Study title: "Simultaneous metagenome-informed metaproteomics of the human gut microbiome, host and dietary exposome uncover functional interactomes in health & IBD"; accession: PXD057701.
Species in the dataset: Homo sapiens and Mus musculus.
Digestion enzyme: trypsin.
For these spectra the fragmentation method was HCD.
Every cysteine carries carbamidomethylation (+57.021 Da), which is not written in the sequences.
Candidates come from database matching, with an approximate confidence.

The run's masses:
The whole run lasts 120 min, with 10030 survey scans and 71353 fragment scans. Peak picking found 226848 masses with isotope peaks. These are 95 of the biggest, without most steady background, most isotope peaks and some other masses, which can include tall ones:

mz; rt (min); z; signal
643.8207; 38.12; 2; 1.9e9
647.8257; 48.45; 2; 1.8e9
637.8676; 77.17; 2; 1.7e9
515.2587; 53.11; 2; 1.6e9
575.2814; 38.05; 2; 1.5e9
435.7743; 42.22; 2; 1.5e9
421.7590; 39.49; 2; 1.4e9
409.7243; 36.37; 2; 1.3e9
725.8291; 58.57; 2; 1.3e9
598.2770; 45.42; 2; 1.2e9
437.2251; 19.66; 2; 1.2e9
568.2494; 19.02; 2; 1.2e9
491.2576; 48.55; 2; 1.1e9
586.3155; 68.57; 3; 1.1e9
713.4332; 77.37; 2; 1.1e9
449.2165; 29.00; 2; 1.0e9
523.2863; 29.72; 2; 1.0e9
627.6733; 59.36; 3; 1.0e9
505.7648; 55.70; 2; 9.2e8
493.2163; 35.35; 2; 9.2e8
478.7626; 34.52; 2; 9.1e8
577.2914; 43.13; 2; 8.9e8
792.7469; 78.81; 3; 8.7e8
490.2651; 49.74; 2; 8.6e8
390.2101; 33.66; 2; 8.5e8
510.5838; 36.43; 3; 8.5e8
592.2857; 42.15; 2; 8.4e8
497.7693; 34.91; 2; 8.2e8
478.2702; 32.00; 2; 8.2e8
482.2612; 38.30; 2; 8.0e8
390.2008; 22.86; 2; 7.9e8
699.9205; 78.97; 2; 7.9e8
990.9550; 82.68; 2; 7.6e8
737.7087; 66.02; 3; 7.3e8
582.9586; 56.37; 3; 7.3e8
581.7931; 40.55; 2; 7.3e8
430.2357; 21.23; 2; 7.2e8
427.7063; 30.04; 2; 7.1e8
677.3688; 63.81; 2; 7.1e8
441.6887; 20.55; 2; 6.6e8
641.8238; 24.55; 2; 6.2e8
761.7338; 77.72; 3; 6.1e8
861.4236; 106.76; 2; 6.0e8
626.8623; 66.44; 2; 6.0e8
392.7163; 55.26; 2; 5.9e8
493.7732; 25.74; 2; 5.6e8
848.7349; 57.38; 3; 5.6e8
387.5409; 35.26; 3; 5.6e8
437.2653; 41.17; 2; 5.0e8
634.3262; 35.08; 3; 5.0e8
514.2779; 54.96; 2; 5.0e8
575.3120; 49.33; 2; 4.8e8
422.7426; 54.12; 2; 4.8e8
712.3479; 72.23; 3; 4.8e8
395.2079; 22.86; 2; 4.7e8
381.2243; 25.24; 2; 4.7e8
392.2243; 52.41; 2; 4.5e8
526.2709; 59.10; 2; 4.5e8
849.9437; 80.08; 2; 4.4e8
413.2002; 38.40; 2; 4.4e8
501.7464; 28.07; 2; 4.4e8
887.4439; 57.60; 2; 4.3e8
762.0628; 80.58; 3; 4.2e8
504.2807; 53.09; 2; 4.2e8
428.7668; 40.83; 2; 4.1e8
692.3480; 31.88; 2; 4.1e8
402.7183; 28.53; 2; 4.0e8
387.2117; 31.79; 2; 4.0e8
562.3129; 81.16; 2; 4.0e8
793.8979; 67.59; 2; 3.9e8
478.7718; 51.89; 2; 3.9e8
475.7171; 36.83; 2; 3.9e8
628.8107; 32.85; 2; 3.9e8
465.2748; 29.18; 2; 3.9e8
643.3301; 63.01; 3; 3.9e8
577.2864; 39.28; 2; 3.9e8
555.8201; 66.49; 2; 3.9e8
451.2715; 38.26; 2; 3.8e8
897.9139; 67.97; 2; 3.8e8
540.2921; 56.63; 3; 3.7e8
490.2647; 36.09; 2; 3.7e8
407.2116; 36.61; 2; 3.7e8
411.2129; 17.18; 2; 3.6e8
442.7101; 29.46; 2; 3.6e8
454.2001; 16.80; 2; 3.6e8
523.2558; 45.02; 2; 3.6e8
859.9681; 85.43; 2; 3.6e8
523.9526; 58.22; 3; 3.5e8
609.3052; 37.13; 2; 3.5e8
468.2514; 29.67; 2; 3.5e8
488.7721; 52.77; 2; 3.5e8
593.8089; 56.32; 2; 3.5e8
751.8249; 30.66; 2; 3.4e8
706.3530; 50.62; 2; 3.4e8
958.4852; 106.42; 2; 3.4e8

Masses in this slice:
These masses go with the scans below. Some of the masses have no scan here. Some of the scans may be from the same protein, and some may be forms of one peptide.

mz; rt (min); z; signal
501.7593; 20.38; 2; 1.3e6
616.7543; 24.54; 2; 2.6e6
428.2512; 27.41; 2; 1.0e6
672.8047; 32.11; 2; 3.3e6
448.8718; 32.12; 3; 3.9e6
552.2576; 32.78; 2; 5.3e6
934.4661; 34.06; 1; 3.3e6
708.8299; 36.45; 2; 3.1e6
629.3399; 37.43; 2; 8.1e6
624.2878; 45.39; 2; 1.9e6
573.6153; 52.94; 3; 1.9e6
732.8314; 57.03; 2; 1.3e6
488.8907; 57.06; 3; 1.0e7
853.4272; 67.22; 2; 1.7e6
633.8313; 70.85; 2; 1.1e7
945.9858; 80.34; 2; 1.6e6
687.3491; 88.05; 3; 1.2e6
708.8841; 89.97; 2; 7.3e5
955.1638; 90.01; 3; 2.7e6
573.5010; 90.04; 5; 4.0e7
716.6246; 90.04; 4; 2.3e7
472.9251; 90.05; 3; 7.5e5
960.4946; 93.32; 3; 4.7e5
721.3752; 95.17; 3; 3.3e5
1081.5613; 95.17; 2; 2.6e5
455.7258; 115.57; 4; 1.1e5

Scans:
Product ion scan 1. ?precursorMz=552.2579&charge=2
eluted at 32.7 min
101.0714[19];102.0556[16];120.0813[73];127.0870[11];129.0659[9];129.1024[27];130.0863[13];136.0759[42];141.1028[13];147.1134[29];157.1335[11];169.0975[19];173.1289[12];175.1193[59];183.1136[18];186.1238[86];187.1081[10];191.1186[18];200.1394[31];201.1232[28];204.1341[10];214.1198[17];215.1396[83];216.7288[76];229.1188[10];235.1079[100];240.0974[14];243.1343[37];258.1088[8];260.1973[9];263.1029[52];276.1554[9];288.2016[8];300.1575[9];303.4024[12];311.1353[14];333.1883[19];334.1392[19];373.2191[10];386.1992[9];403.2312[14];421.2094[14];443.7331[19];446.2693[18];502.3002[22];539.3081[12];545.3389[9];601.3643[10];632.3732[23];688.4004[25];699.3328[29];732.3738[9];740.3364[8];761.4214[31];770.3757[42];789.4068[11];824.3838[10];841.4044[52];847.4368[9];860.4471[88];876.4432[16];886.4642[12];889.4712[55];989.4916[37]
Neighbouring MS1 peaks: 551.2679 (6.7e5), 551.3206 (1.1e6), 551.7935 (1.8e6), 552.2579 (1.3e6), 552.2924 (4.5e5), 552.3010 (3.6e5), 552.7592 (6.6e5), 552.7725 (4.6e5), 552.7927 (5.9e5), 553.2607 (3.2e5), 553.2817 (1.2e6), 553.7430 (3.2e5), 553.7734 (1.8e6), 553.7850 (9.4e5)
Peaks accounted for:
175.12	y1
288.20	y2
539.31	y4
699.33	y5
770.38	y6
841.40	y7
421.21	y7^2
263.10	b2
334.14	b3
824.38	y7-17
235.11	a2
120.08	immonium F
Candidate peptides:
- DFAACNHLR (99%)
Protein: Pancreatic triacylglycerol lipase (PNLIP, P16233, Homo sapiens)

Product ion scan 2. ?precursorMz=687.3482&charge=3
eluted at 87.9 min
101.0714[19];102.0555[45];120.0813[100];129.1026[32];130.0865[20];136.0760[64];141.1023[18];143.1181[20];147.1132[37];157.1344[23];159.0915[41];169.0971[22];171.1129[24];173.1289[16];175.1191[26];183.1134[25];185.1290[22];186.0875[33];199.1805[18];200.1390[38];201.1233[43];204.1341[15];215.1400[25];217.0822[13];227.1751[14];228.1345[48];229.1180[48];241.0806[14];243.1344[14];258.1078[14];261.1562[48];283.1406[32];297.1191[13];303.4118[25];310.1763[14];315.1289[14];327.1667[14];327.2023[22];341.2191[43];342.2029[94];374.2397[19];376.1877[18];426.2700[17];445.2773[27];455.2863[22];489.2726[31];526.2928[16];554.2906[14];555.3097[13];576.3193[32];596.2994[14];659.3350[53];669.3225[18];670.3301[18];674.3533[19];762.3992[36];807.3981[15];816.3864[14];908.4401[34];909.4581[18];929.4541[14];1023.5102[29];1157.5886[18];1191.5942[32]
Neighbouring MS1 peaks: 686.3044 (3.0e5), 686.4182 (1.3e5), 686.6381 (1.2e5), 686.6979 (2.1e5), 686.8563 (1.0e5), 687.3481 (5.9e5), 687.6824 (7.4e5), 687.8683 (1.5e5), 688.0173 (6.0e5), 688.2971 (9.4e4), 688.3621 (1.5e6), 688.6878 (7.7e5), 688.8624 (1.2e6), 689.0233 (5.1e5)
Peaks accounted for:
147.11	y1
204.13	y2
261.16	y3
374.24	y4
445.28	y5
576.32	y6
762.40	y7
909.46	y8
1023.51	y9
1191.59	y11
596.30	y11^2
228.13	b2
327.20	b3
426.27	b4
555.31	b5
129.10	y1-18
130.09	y1-17
908.44	y17-17^2
310.18	b3-17
101.07	a1
200.14	a2
283.14	internal PAN
297.12	internal EGQ-18
315.13	internal EGQ
102.06	immonium E
120.08	immonium F
159.09	immonium W
Candidate peptides:
- QVVVEGQEPANFWMALGGK (99%)
Protein: Villin-1 (Vil1, Q62468, Mus musculus)

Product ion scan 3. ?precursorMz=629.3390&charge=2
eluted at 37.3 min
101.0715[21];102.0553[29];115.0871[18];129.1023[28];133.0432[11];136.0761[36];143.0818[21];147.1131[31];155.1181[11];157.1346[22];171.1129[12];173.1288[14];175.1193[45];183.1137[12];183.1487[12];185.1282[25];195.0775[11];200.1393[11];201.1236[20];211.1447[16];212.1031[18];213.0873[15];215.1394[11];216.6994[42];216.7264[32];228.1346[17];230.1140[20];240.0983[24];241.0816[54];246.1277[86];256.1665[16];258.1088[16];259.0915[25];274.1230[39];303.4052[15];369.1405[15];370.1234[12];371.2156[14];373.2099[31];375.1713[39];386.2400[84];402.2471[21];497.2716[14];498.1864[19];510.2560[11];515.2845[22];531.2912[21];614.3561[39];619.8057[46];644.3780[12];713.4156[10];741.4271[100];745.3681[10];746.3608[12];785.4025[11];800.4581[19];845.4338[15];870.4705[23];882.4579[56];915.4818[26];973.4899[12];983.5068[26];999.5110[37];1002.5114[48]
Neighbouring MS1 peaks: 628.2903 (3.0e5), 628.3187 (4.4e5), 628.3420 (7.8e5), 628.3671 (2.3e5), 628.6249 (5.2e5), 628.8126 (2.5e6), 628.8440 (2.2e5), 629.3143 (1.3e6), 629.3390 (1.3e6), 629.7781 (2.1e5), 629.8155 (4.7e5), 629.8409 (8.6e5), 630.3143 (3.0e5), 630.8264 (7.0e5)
Peaks accounted for:
147.11	y1
386.24	y4
515.28	y5
614.36	y6
713.42	y7
800.46	y8
915.48	y9
1002.51	y10
143.08	b2
256.17	b3
129.10	y1-18
200.14	y2-18
201.12	y2-17
497.27	y5-18
115.09	a2
102.06	immonium E
Candidate peptides:
- AAISDSVVEPAAK (99%)
Protein: Villin-1 (Vil1, Q62468, Mus musculus)
Looks chimeric with: QEEEPLEVQR/2 at m/z 628.81, with y1 175.12, b2 258.11, y3 402.25, y4 531.29, y5 644.38, y6 741.43, y7 870.47, y8 999.51

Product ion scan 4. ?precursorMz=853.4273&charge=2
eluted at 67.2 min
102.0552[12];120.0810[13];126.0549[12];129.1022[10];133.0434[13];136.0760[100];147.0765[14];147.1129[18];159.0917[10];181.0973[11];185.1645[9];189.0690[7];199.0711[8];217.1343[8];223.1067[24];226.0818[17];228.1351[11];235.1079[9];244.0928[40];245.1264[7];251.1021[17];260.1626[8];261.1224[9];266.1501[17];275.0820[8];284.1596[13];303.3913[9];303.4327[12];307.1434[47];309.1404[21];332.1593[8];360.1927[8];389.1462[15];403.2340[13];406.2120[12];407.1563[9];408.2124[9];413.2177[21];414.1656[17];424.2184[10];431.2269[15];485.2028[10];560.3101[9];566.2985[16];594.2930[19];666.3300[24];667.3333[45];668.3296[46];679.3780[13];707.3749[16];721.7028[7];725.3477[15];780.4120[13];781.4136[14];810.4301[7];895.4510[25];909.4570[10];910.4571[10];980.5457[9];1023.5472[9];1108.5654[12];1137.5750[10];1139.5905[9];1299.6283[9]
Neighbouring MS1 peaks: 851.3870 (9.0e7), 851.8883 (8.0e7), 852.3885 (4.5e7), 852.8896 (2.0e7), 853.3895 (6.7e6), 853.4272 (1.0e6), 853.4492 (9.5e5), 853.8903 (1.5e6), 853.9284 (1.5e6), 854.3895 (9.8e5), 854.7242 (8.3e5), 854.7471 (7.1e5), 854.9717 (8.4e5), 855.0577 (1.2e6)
Peaks accounted for: none
Candidate peptides: no confident match

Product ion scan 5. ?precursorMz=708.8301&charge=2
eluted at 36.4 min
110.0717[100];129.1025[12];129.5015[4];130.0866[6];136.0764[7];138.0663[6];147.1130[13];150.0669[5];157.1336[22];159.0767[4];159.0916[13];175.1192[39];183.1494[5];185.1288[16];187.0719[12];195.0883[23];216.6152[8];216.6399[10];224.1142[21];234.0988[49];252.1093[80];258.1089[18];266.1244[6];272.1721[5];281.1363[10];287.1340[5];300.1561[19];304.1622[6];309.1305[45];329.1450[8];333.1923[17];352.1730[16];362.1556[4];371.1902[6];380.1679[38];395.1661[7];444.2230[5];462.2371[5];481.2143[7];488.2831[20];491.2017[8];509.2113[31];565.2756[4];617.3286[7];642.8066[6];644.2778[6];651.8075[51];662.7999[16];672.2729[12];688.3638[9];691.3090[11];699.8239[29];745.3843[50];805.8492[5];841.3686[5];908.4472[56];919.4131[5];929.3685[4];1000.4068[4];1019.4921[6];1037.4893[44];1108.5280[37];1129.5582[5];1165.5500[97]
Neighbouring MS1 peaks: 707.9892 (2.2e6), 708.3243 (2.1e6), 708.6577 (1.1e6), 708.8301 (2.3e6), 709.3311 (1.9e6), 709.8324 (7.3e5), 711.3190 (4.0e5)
Peaks accounted for:
175.12	y1
304.16	y2
488.28	y4
617.33	y5
688.36	y6
745.38	y7
908.45	y8
1037.49	y9
1108.53	y10
1165.55	y11
651.81	y12^2
252.11	b3
309.13	b4
380.17	b5
509.21	b6
672.27	b7
929.37	b10
1000.41	b11
287.13	y2-17
642.81	y12-18^2
234.10	b3-18
362.16	b5-18
491.20	b6-18
224.11	a3
281.14	a4
352.17	a5
481.21	a6
644.28	a7
699.82	precursor-18^2
157.13	internal AL-28
185.13	internal AL
195.09	internal GH
258.11	internal GAE
266.12	internal HGA
329.15	internal GAEA
395.17	internal HGAE
110.07	immonium H
136.08	immonium Y
Candidate peptides:
- GGHGAEYGAEALER (99%)
Protein: Alpha globin 1 (Hba-a1, Q91VB8, Mus musculus)

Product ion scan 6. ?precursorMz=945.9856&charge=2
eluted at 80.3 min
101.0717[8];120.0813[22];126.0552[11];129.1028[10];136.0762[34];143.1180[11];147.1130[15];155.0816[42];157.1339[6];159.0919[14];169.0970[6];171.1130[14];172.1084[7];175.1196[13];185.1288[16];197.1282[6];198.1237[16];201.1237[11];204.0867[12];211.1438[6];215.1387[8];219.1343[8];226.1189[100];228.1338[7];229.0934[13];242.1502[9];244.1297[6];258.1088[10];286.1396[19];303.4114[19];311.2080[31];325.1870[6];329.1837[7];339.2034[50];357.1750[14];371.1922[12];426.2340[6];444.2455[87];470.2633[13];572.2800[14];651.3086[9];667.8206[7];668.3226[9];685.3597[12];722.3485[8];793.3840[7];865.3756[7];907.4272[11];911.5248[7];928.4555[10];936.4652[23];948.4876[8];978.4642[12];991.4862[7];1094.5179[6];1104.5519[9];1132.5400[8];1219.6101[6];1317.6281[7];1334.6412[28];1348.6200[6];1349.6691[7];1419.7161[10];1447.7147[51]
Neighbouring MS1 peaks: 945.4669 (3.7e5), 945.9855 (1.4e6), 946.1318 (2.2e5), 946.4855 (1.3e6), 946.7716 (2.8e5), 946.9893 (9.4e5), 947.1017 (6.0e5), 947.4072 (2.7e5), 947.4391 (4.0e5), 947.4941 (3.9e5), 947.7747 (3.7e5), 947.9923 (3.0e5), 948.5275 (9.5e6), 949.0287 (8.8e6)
Peaks accounted for:
219.13	y2
444.25	y5
171.11	b2
286.14	b3
357.18	b4
470.26	b5
991.49	b11
1219.61	b13
1334.64	b14
667.82	b14^2
1447.71	b15
201.12	y2-18
329.18	y4-18
426.23	y5-18
1317.63	b14-17
143.12	a2
1419.72	a15
226.12	internal PGA
242.15	internal GAL
258.11	internal ADA
339.20	internal LPGA
371.19	internal ADAL
668.32	b14^2 iso1
Candidate peptides:
- VADALANAAGHLDDLPGALS (90%)
Protein: Alpha globin 1 (Hba-a1, Q91VB8, Mus musculus)

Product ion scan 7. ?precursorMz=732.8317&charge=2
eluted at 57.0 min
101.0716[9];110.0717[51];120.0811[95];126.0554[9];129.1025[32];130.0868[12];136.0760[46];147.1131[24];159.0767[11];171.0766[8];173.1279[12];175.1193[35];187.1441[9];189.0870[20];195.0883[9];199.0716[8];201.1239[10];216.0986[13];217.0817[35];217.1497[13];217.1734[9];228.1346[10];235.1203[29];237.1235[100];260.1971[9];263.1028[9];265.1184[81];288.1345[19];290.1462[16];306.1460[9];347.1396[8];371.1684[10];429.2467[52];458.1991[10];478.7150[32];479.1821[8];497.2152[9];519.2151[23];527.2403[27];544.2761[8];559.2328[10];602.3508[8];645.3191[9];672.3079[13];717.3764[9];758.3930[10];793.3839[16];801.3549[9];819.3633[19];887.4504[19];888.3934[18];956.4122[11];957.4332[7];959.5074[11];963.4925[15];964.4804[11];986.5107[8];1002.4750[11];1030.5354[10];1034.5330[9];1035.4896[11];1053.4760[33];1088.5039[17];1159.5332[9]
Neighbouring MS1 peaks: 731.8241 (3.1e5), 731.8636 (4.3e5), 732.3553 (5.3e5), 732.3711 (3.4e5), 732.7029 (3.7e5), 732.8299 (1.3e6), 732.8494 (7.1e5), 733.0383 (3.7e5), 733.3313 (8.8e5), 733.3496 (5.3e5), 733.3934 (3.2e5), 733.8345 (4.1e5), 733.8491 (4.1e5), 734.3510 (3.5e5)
Peaks accounted for:
371.17	y4
458.20	y5
819.36	y8
478.72	y9^2
1053.48	y10
527.24	y10^2
265.12	b2
159.08	y2-18
216.10	y3-18
801.35	y8-18
237.12	a2
195.09	internal HG
235.12	internal PH
263.10	internal FD
497.22	internal PHFD
110.07	immonium H
120.08	immonium F
136.08	immonium Y
Candidate peptides:
- TYFPHFDVSHGSA (99%)
Protein: Alpha globin 1 (Hba-a1, Q91VB8, Mus musculus)

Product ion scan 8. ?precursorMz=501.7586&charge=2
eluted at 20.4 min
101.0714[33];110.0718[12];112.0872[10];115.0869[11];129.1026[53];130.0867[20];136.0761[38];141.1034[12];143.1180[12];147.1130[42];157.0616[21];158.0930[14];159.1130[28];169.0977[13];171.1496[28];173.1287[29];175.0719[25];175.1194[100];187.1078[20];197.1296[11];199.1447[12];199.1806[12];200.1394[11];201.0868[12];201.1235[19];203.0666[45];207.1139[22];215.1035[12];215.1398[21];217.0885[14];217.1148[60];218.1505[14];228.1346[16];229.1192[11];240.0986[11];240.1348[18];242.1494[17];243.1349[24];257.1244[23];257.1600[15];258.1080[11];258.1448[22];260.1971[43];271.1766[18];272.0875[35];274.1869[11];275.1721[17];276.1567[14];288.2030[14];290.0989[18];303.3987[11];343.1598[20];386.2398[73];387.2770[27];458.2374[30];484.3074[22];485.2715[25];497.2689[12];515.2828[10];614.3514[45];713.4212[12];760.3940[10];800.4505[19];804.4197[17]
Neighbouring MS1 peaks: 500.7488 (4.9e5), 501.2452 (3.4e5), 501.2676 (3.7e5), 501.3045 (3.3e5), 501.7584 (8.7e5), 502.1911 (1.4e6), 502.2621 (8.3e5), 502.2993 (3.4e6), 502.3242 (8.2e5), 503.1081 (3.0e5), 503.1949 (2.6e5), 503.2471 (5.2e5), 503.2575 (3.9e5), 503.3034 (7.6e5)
Compared with scan 3, this peptide measures about 255.16 Da lighter. Recurring here: scan 3's y1, y4, y5, y6, y7 and y8.
Peaks accounted for:
147.11	y1
218.15	y2
386.24	y4
515.28	y5
258.14	y5^2
614.35	y6
713.42	y7
800.45	y8
203.07	b2
290.10	b3
129.10	y1-18
130.09	y1-17
200.14	y2-18
201.12	y2-17
271.18	y3-18
497.27	y5-18
272.09	b3-18
175.07	a2
240.13	internal PAA
Candidate peptides:
- SDSVVEPAAK (99%)
Protein: Villin-1 (Vil1, Q62468, Mus musculus)

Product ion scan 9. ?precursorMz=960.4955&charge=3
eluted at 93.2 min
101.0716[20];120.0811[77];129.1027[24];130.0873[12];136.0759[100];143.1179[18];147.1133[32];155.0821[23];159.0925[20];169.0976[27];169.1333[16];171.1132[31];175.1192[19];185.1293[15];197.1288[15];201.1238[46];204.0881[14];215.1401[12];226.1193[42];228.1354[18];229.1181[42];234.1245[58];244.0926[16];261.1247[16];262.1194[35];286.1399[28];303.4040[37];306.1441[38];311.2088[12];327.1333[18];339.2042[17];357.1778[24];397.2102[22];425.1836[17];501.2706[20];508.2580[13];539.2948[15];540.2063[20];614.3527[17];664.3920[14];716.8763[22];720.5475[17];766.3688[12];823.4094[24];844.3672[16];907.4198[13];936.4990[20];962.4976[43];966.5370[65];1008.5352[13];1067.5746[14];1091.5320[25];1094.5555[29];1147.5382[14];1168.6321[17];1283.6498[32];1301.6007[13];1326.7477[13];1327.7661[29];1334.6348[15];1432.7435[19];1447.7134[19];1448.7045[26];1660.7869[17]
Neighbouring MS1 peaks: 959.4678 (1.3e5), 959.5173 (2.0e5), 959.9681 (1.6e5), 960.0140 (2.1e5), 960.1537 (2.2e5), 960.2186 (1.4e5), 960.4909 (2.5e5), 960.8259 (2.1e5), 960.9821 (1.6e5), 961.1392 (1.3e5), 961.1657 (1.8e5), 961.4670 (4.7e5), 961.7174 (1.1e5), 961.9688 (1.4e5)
Peaks accounted for:
147.11	y1
508.26	y4
823.41	y7
936.50	y8
1094.56	y10
1432.74	y14
716.88	y14^2
171.11	b2
286.14	b3
357.18	b4
1334.63	b14
1447.71	b15
129.10	y1-18
130.09	y1-17
143.12	a2
1448.70	b15 iso1
Candidate peptides:
- VADALANAAGHLDDLPGALSALSDLH[Oxidation]AHK (20%)
- VADALANAAGHLDDLPGALSALSDLHAH[Oxidation]K (20%)
Localization is not certain.
Protein: Alpha globin 1 (Hba-a1, Q91VB8, Mus musculus), if the peptide is right

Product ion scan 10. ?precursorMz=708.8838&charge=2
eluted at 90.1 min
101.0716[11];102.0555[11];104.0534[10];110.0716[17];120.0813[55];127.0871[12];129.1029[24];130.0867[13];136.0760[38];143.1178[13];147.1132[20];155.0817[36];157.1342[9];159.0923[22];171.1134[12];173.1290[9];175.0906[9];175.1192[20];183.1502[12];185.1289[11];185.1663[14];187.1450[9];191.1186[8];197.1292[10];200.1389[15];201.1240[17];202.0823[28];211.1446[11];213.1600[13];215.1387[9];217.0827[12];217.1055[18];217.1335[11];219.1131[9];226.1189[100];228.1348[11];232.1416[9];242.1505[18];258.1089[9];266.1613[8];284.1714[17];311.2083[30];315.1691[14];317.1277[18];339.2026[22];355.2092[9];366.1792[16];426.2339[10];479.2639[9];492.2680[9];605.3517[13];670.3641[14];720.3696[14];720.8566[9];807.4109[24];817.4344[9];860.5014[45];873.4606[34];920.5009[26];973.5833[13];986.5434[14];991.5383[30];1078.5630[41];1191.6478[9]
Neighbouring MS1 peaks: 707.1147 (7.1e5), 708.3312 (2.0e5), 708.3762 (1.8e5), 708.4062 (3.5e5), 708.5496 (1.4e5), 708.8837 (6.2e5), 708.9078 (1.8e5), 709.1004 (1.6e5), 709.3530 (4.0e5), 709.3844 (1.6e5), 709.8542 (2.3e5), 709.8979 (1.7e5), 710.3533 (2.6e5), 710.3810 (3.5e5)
Peaks accounted for:
147.11	y1
284.17	y2
355.21	y3
492.27	y4
605.35	y5
807.41	y7
920.50	y8
991.54	y9
1078.56	y10
1191.65	y11
155.08	b2
226.12	b3
339.20	b4
426.23	b5
129.10	y1-18
130.09	y1-17
266.16	y2-18
479.26	b6-18
127.09	a2
311.21	a4
242.15	internal GAL
366.18	internal DLH
110.07	immonium H
Candidate peptides:
- PGALSALSDLHAHK (99%)
Protein: Alpha globin 1 (Hba-a1, Q91VB8, Mus musculus)

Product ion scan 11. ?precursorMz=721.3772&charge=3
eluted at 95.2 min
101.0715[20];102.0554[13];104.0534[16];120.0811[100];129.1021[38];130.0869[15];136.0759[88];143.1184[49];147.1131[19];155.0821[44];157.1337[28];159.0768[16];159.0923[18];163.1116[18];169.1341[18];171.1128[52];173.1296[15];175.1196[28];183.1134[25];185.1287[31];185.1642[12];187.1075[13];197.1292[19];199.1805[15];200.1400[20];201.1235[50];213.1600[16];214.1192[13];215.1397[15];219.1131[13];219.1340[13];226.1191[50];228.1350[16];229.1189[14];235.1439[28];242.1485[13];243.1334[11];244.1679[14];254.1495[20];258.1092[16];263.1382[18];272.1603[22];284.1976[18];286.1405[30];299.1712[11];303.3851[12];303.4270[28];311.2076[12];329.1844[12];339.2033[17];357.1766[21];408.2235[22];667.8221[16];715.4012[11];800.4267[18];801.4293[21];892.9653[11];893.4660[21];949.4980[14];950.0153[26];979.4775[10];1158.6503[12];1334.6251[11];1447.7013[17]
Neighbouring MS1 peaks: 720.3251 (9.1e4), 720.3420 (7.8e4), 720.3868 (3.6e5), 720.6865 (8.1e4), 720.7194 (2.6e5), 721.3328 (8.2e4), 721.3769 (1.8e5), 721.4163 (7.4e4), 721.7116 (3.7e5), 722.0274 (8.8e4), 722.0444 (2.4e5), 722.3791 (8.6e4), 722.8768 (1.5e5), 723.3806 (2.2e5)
Relative to scan 6, the neutral mass is about 271.15 Da heavier. Shared peaks include scan 6's b2, b3, b4, b14, b14^2, b15 and y2. Moved by the same mass: that scan's y5 to 715.40 (y8 here).
Peaks accounted for:
219.13	y2
715.40	y8
171.11	b2
286.14	b3
357.18	b4
1334.63	b14
667.82	b14^2
1447.70	b15
893.47	b19^2
201.12	y2-18
272.16	y3-18
143.12	a2
329.18	a4
226.12	internal PGA
242.15	internal GAL
258.11	internal ADA
299.17	internal LAN
339.20	internal LPGA
Candidate peptides:
- VADALANAAGHLDDLPGALSALS (90%)
Protein: Alpha globin 1 (Hba-a1, Q91VB8, Mus musculus)

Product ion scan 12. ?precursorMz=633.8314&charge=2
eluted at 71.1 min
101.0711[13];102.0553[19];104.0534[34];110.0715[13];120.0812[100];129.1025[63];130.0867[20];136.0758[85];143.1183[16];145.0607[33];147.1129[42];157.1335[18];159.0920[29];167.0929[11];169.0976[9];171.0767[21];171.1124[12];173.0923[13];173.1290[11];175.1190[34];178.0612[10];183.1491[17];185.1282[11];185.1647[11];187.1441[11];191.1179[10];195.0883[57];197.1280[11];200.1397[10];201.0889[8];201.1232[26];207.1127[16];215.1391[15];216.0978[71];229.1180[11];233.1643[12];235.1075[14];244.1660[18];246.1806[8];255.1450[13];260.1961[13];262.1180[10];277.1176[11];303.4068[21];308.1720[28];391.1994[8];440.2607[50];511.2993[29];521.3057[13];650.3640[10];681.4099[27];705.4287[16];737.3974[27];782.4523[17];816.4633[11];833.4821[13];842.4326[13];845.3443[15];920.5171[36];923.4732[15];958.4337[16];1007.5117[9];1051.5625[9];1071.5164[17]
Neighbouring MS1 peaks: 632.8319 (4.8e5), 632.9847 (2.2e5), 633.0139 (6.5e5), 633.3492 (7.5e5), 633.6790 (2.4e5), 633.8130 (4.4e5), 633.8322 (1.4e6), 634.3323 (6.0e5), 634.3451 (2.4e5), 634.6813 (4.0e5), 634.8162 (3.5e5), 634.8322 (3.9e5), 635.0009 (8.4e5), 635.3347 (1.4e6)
Peaks accounted for:
147.11	y1
260.20	y2
521.31	y4
705.43	y6
833.48	y7
920.52	y8
1051.56	y9
145.06	b2
216.10	b3
129.10	y1-18
130.09	y1-17
816.46	y7-17
101.07	immonium Q
104.05	immonium M
120.08	immonium F
Candidate peptides:
- SGAMSQALNFIK (99%)
Protein: Villin-1 (Vil1, Q62468, Mus musculus)

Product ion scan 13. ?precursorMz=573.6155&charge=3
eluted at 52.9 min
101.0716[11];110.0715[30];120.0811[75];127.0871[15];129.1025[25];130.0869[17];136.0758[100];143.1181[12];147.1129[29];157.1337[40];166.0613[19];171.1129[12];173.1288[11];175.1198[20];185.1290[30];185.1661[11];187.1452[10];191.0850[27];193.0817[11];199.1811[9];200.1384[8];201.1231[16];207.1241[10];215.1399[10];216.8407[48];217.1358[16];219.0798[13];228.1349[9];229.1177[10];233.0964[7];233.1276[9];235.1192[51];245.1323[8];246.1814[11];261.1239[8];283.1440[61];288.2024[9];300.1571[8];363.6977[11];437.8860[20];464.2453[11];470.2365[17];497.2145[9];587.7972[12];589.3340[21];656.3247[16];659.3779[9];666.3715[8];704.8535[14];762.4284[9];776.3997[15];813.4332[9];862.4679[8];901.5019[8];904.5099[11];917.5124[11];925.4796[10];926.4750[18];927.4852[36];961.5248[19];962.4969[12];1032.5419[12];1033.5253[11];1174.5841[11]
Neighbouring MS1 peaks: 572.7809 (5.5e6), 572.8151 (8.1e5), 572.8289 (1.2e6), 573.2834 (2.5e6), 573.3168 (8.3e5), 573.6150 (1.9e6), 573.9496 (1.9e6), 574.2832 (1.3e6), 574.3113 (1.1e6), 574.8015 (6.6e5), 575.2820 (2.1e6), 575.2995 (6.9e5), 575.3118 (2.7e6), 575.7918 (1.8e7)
Peaks accounted for:
147.11	y1
246.18	y2
589.33	y6
363.70	y7^2
1174.58	y11
587.80	y11^2
656.32	y12^2
437.89	y12^3
704.85	y13^2
470.24	y13^3
129.10	y1-18
130.09	y1-17
283.14	a2
497.21	internal PHFD
101.07	immonium Q
110.07	immonium H
120.08	immonium F
136.08	immonium Y
Candidate peptides:
- YFPHFDVSHGSAQVK (99%)
Protein: Alpha globin 1 (Hba-a1, Q91VB8, Mus musculus)

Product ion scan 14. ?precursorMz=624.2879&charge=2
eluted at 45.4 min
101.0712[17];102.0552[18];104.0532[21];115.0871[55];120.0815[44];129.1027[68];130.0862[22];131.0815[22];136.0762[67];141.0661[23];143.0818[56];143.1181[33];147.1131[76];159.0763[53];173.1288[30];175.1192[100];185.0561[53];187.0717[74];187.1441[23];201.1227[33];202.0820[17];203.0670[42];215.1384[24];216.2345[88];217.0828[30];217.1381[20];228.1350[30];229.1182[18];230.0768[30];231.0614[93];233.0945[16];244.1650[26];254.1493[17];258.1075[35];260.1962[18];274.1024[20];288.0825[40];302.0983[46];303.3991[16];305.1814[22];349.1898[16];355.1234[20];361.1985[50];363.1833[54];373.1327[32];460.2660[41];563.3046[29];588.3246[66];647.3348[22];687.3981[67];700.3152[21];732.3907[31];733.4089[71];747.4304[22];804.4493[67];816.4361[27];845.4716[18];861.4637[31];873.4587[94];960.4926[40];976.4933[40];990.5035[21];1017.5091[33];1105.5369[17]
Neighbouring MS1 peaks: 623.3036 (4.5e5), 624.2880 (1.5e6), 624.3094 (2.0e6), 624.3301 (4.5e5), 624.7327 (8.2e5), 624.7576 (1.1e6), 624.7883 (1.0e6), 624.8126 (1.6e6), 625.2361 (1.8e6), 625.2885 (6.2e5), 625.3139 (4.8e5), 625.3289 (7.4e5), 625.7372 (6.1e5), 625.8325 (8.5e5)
Peaks accounted for:
175.12	y1
361.20	y2
460.27	y3
588.32	y4
687.40	y5
816.44	y6
873.46	y7
960.49	y8
1017.51	y9
231.06	b2
288.08	b3
203.07	a2
202.08	internal GSG
274.10	internal SGE
101.07	immonium Q
102.06	immonium E
Candidate peptides:
- DDGSGEVQVWR (99%)
Protein: Villin-1 (Vil1, Q62468, Mus musculus)

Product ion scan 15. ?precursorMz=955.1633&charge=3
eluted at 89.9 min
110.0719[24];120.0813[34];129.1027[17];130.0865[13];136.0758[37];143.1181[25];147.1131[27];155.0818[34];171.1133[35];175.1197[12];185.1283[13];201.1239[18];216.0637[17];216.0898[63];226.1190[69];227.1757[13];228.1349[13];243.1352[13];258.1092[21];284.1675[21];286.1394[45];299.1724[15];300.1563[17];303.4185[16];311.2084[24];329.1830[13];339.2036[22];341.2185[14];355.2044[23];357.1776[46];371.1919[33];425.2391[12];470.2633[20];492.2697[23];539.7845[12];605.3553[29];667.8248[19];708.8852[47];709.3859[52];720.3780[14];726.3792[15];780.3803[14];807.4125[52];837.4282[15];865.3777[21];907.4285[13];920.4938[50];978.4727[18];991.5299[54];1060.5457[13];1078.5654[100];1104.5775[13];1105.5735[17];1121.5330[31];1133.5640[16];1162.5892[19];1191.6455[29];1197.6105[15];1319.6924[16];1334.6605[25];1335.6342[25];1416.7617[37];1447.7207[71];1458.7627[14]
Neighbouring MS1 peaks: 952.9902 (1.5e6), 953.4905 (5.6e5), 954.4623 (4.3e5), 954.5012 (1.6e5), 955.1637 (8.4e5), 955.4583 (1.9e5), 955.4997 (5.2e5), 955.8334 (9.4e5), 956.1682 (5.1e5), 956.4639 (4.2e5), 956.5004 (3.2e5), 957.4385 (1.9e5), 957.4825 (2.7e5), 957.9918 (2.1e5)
Compared with scan 11, the neutral mass is about 701.36 Da heavier. The peaks in common include scan 11's b2, b3, b4, b14^2 and b15. Moved by the same mass: that scan's y2 to 920.49 (y8 here), y8 to 1416.76 (y14 here).
Peaks accounted for:
147.11	y1
284.17	y2
355.20	y3
492.27	y4
605.36	y5
720.38	y6
807.41	y7
920.49	y8
991.53	y9
1078.57	y10
539.78	y10^2
1191.65	y11
1319.69	y13
1416.76	y14
708.89	y14^2
1197.61	y24^2
171.11	b2
286.14	b3
357.18	b4
470.26	b5
726.38	b8
1104.58	b12
667.82	b14^2
1447.72	b15
129.10	y1-18
130.09	y1-17
1060.55	y10-18
780.38	b9-17
143.12	a2
329.18	a4
155.08	internal PG
185.13	internal AL
201.12	internal LS
226.12	internal PGA
258.11	internal ADA
299.17	internal LAN
300.16	internal DAL
339.20	internal LPGA
371.19	internal ADAL
110.07	immonium H
709.39	y14^2 iso1
1105.57	b12 iso1
Candidate peptides:
- VADALANAAGHLDDLPGALSALSDLHAHK (99%)
Protein: Alpha globin 1 (Hba-a1, Q91VB8, Mus musculus)

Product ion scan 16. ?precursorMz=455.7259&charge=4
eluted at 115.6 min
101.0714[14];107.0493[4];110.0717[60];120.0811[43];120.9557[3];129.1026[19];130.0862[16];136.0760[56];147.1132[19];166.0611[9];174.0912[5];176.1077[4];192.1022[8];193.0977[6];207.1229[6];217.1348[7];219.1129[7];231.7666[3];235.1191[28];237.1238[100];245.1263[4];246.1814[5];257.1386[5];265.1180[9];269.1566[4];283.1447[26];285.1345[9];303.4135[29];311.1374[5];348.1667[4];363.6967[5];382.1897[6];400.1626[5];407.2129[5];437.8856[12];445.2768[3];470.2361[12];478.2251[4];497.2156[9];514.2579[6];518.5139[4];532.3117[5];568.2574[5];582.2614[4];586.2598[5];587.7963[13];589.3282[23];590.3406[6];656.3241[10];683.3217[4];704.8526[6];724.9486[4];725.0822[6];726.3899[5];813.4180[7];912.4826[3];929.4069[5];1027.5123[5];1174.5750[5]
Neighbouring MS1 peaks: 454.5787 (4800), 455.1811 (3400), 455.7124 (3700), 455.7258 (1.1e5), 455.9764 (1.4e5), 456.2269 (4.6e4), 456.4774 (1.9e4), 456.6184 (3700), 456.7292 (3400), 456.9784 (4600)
Against scan 13, the neutral mass is about 101.05 Da heavier. Shared peaks include that scan's y6, y7^2, y11, y11^2, y12^2, y12^3, y13^2 and y13^3.
Peaks accounted for:
147.11	y1
246.18	y2
445.28	y4
532.31	y5
589.33	y6
726.39	y7
363.70	y7^2
813.42	y8
407.21	y8^2
912.48	y9
1027.51	y10
514.26	y10^2
1174.58	y11
587.80	y11^2
656.32	y12^2
437.89	y12^3
704.85	y13^2
470.24	y13^3
265.12	b2
129.10	y1-18
130.09	y1-17
237.12	a2
207.12	internal PH-28
217.13	internal FP-28
235.12	internal PH
245.13	internal FP
257.14	internal HF-28
283.14	internal YF-28
285.13	internal HF
311.14	internal YF
382.19	internal FPH
400.16	internal HFD
497.22	internal PHFD
101.07	immonium Q
110.07	immonium H
120.08	immonium F
136.08	immonium Y
Candidate peptides:
- TYFPHFDVSHGSAQVK (99%)
Protein: Alpha globin 1 (Hba-a1, Q91VB8, Mus musculus)

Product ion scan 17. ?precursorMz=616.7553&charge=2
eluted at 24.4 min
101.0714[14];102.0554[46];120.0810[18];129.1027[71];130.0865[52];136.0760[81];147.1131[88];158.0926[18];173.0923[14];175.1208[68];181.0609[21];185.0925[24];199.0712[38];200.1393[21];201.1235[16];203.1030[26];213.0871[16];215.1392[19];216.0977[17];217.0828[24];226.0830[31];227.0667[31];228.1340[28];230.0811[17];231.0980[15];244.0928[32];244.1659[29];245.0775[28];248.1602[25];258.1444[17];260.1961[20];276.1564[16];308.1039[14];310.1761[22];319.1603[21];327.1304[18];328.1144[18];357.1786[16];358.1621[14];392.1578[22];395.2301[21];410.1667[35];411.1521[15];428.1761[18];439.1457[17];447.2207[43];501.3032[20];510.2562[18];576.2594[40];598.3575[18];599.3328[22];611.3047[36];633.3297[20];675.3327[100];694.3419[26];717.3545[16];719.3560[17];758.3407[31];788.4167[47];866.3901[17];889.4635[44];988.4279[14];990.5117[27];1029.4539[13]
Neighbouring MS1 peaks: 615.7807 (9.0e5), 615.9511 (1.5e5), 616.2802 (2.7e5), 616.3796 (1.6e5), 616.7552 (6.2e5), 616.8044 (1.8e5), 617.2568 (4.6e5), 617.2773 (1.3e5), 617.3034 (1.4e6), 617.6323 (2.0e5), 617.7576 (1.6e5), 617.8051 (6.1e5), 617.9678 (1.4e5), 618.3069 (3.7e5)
Peaks accounted for:
147.11	y1
248.16	y2
395.23	y3
510.26	y4
611.30	y5
758.34	y6
988.43	y8
245.08	b2
129.10	y1-18
130.09	y1-17
694.34	y6-64
227.07	b2-18
328.11	b3-18
102.06	a1
217.08	a2
120.08	immonium F
Candidate peptides:
- EDTEM[Oxidation]TDFTK (99%)
Protein: Serpin I2 (Serpini2, Q9JK88, Mus musculus)

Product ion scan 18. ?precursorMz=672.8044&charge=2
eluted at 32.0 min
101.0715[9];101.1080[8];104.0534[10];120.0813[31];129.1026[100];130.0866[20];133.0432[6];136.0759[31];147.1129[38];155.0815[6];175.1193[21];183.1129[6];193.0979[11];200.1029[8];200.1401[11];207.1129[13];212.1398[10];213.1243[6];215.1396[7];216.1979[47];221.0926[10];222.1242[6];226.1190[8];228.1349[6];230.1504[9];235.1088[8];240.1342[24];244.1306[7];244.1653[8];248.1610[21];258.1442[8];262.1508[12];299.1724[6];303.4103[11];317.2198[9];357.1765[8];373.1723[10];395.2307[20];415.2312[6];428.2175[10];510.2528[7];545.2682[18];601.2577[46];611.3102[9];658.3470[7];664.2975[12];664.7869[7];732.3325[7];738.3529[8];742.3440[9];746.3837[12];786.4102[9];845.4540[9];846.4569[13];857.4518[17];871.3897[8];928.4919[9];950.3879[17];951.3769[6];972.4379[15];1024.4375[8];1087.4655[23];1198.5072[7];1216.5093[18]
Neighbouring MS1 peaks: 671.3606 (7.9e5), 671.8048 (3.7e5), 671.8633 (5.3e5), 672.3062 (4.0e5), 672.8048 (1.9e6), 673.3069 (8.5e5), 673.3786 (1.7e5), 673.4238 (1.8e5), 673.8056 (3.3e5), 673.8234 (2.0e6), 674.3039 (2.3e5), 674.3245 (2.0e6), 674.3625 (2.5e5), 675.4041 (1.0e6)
Against scan 17, this peptide measures about 112.10 Da heavier. The peaks in common include scan 17's y1, y2, y3, y4 and y5.
Peaks accounted for:
147.11	y1
248.16	y2
395.23	y3
510.25	y4
611.31	y5
742.34	y6
871.39	y7
972.44	y8
1087.47	y9
1216.51	y10
258.14	b2
373.17	b3
950.39	b8
1198.51	b10
129.10	y1-18
130.09	y1-17
240.13	b2-18
101.11	a1
230.15	a2
664.30	precursor-17^2
104.05	immonium M
120.08	immonium F
Candidate peptides:
- KEDTEMTDFTK (99%)
Protein: Serpin I2 (Serpini2, Q9JK88, Mus musculus)

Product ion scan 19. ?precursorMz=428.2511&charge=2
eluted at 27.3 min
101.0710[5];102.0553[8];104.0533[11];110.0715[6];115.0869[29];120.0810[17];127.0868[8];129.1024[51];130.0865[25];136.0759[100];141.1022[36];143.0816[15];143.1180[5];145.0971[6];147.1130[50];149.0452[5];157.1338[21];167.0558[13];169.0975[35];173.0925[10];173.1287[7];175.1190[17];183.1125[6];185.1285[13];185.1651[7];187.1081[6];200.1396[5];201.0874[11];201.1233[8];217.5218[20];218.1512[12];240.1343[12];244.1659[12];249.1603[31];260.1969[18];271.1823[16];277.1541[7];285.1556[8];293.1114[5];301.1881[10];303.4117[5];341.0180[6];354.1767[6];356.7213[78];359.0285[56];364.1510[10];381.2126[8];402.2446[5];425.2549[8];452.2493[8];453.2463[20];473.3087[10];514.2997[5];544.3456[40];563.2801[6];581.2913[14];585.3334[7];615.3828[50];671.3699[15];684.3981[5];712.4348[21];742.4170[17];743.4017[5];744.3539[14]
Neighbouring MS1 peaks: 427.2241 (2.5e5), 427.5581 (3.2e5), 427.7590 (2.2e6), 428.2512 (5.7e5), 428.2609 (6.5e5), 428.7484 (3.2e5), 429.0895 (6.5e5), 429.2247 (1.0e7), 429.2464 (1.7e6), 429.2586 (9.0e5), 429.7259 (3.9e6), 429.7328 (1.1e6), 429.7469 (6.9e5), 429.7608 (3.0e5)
Peaks accounted for:
147.11	y1
301.19	y3
671.37	y6
742.42	y7
185.13	b2
129.10	y1-18
130.09	y1-17
187.11	y2-17
157.13	a2
101.07	immonium Q
102.06	immonium E
Candidate peptides:
- LAEQLPGK (55%)
Protein: Zinc fingers and homeoboxes protein 3 (ZHX3, Q9H4I2, Homo sapiens), if the peptide is right

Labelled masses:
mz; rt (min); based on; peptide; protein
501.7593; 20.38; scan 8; SDSVVEPAAK; Vil1
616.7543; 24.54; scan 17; EDTEM[Oxidation]TDFTK; Serpini2
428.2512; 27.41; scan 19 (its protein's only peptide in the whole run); LAEQLPGK (uncertain); ZHX3, if the peptide is right (rests on one peptide)
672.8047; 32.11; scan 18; KEDTEMTDFTK; Serpini2
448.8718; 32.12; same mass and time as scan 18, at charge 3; KEDTEMTDFTK; Serpini2
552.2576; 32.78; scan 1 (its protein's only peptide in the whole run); DFAACNHLR; PNLIP (rests on one peptide)
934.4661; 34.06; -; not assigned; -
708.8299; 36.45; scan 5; GGHGAEYGAEALER; Hba-a1
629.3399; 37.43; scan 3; AAISDSVVEPAAK; Vil1
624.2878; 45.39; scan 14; DDGSGEVQVWR; Vil1
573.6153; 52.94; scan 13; YFPHFDVSHGSAQVK; Hba-a1
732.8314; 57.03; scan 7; TYFPHFDVSHGSA; Hba-a1
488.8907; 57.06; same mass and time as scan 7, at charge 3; TYFPHFDVSHGSA; Hba-a1
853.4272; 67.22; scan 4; not assigned; -
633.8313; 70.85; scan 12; SGAMSQALNFIK; Vil1
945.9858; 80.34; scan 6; VADALANAAGHLDDLPGALS; Hba-a1
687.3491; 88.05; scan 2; QVVVEGQEPANFWMALGGK; Vil1
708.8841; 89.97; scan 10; PGALSALSDLHAHK; Hba-a1
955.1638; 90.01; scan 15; VADALANAAGHLDDLPGALSALSDLHAHK; Hba-a1
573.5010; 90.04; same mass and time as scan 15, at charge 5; VADALANAAGHLDDLPGALSALSDLHAHK; Hba-a1
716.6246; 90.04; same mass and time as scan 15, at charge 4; VADALANAAGHLDDLPGALSALSDLHAHK; Hba-a1
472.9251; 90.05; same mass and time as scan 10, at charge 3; PGALSALSDLHAHK; Hba-a1
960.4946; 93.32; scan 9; VADALANAAGHLDDLPGALSALSDLH[Oxidation]AHK (only a guess); Hba-a1, if the peptide is right
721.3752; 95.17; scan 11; VADALANAAGHLDDLPGALSALS; Hba-a1
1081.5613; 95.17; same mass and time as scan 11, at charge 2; VADALANAAGHLDDLPGALSALS; Hba-a1
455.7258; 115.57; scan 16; TYFPHFDVSHGSAQVK; Hba-a1

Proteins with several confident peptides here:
- Scans 2, 3, 8, 12 and 14: 5 peptides of Villin-1 (Vil1, Q62468, Mus musculus). These scans cover residues 238-250, 309-320, 394-404 and 583-601 of its 827 residues.
- Scans 5, 6, 7, 10, 11, 13, 15 and 16: 8 peptides of Alpha globin 1 (Hba-a1, Q91VB8, Mus musculus). These scans cover residues 19-32, 42-57 and 63-91 of its 142 residues. Scan 9 may belong here too.
- Scans 17 and 18: 2 peptides of Serpin I2 (Serpini2, Q9JK88, Mus musculus). These scans cover residues 195-205 of its 405 residues.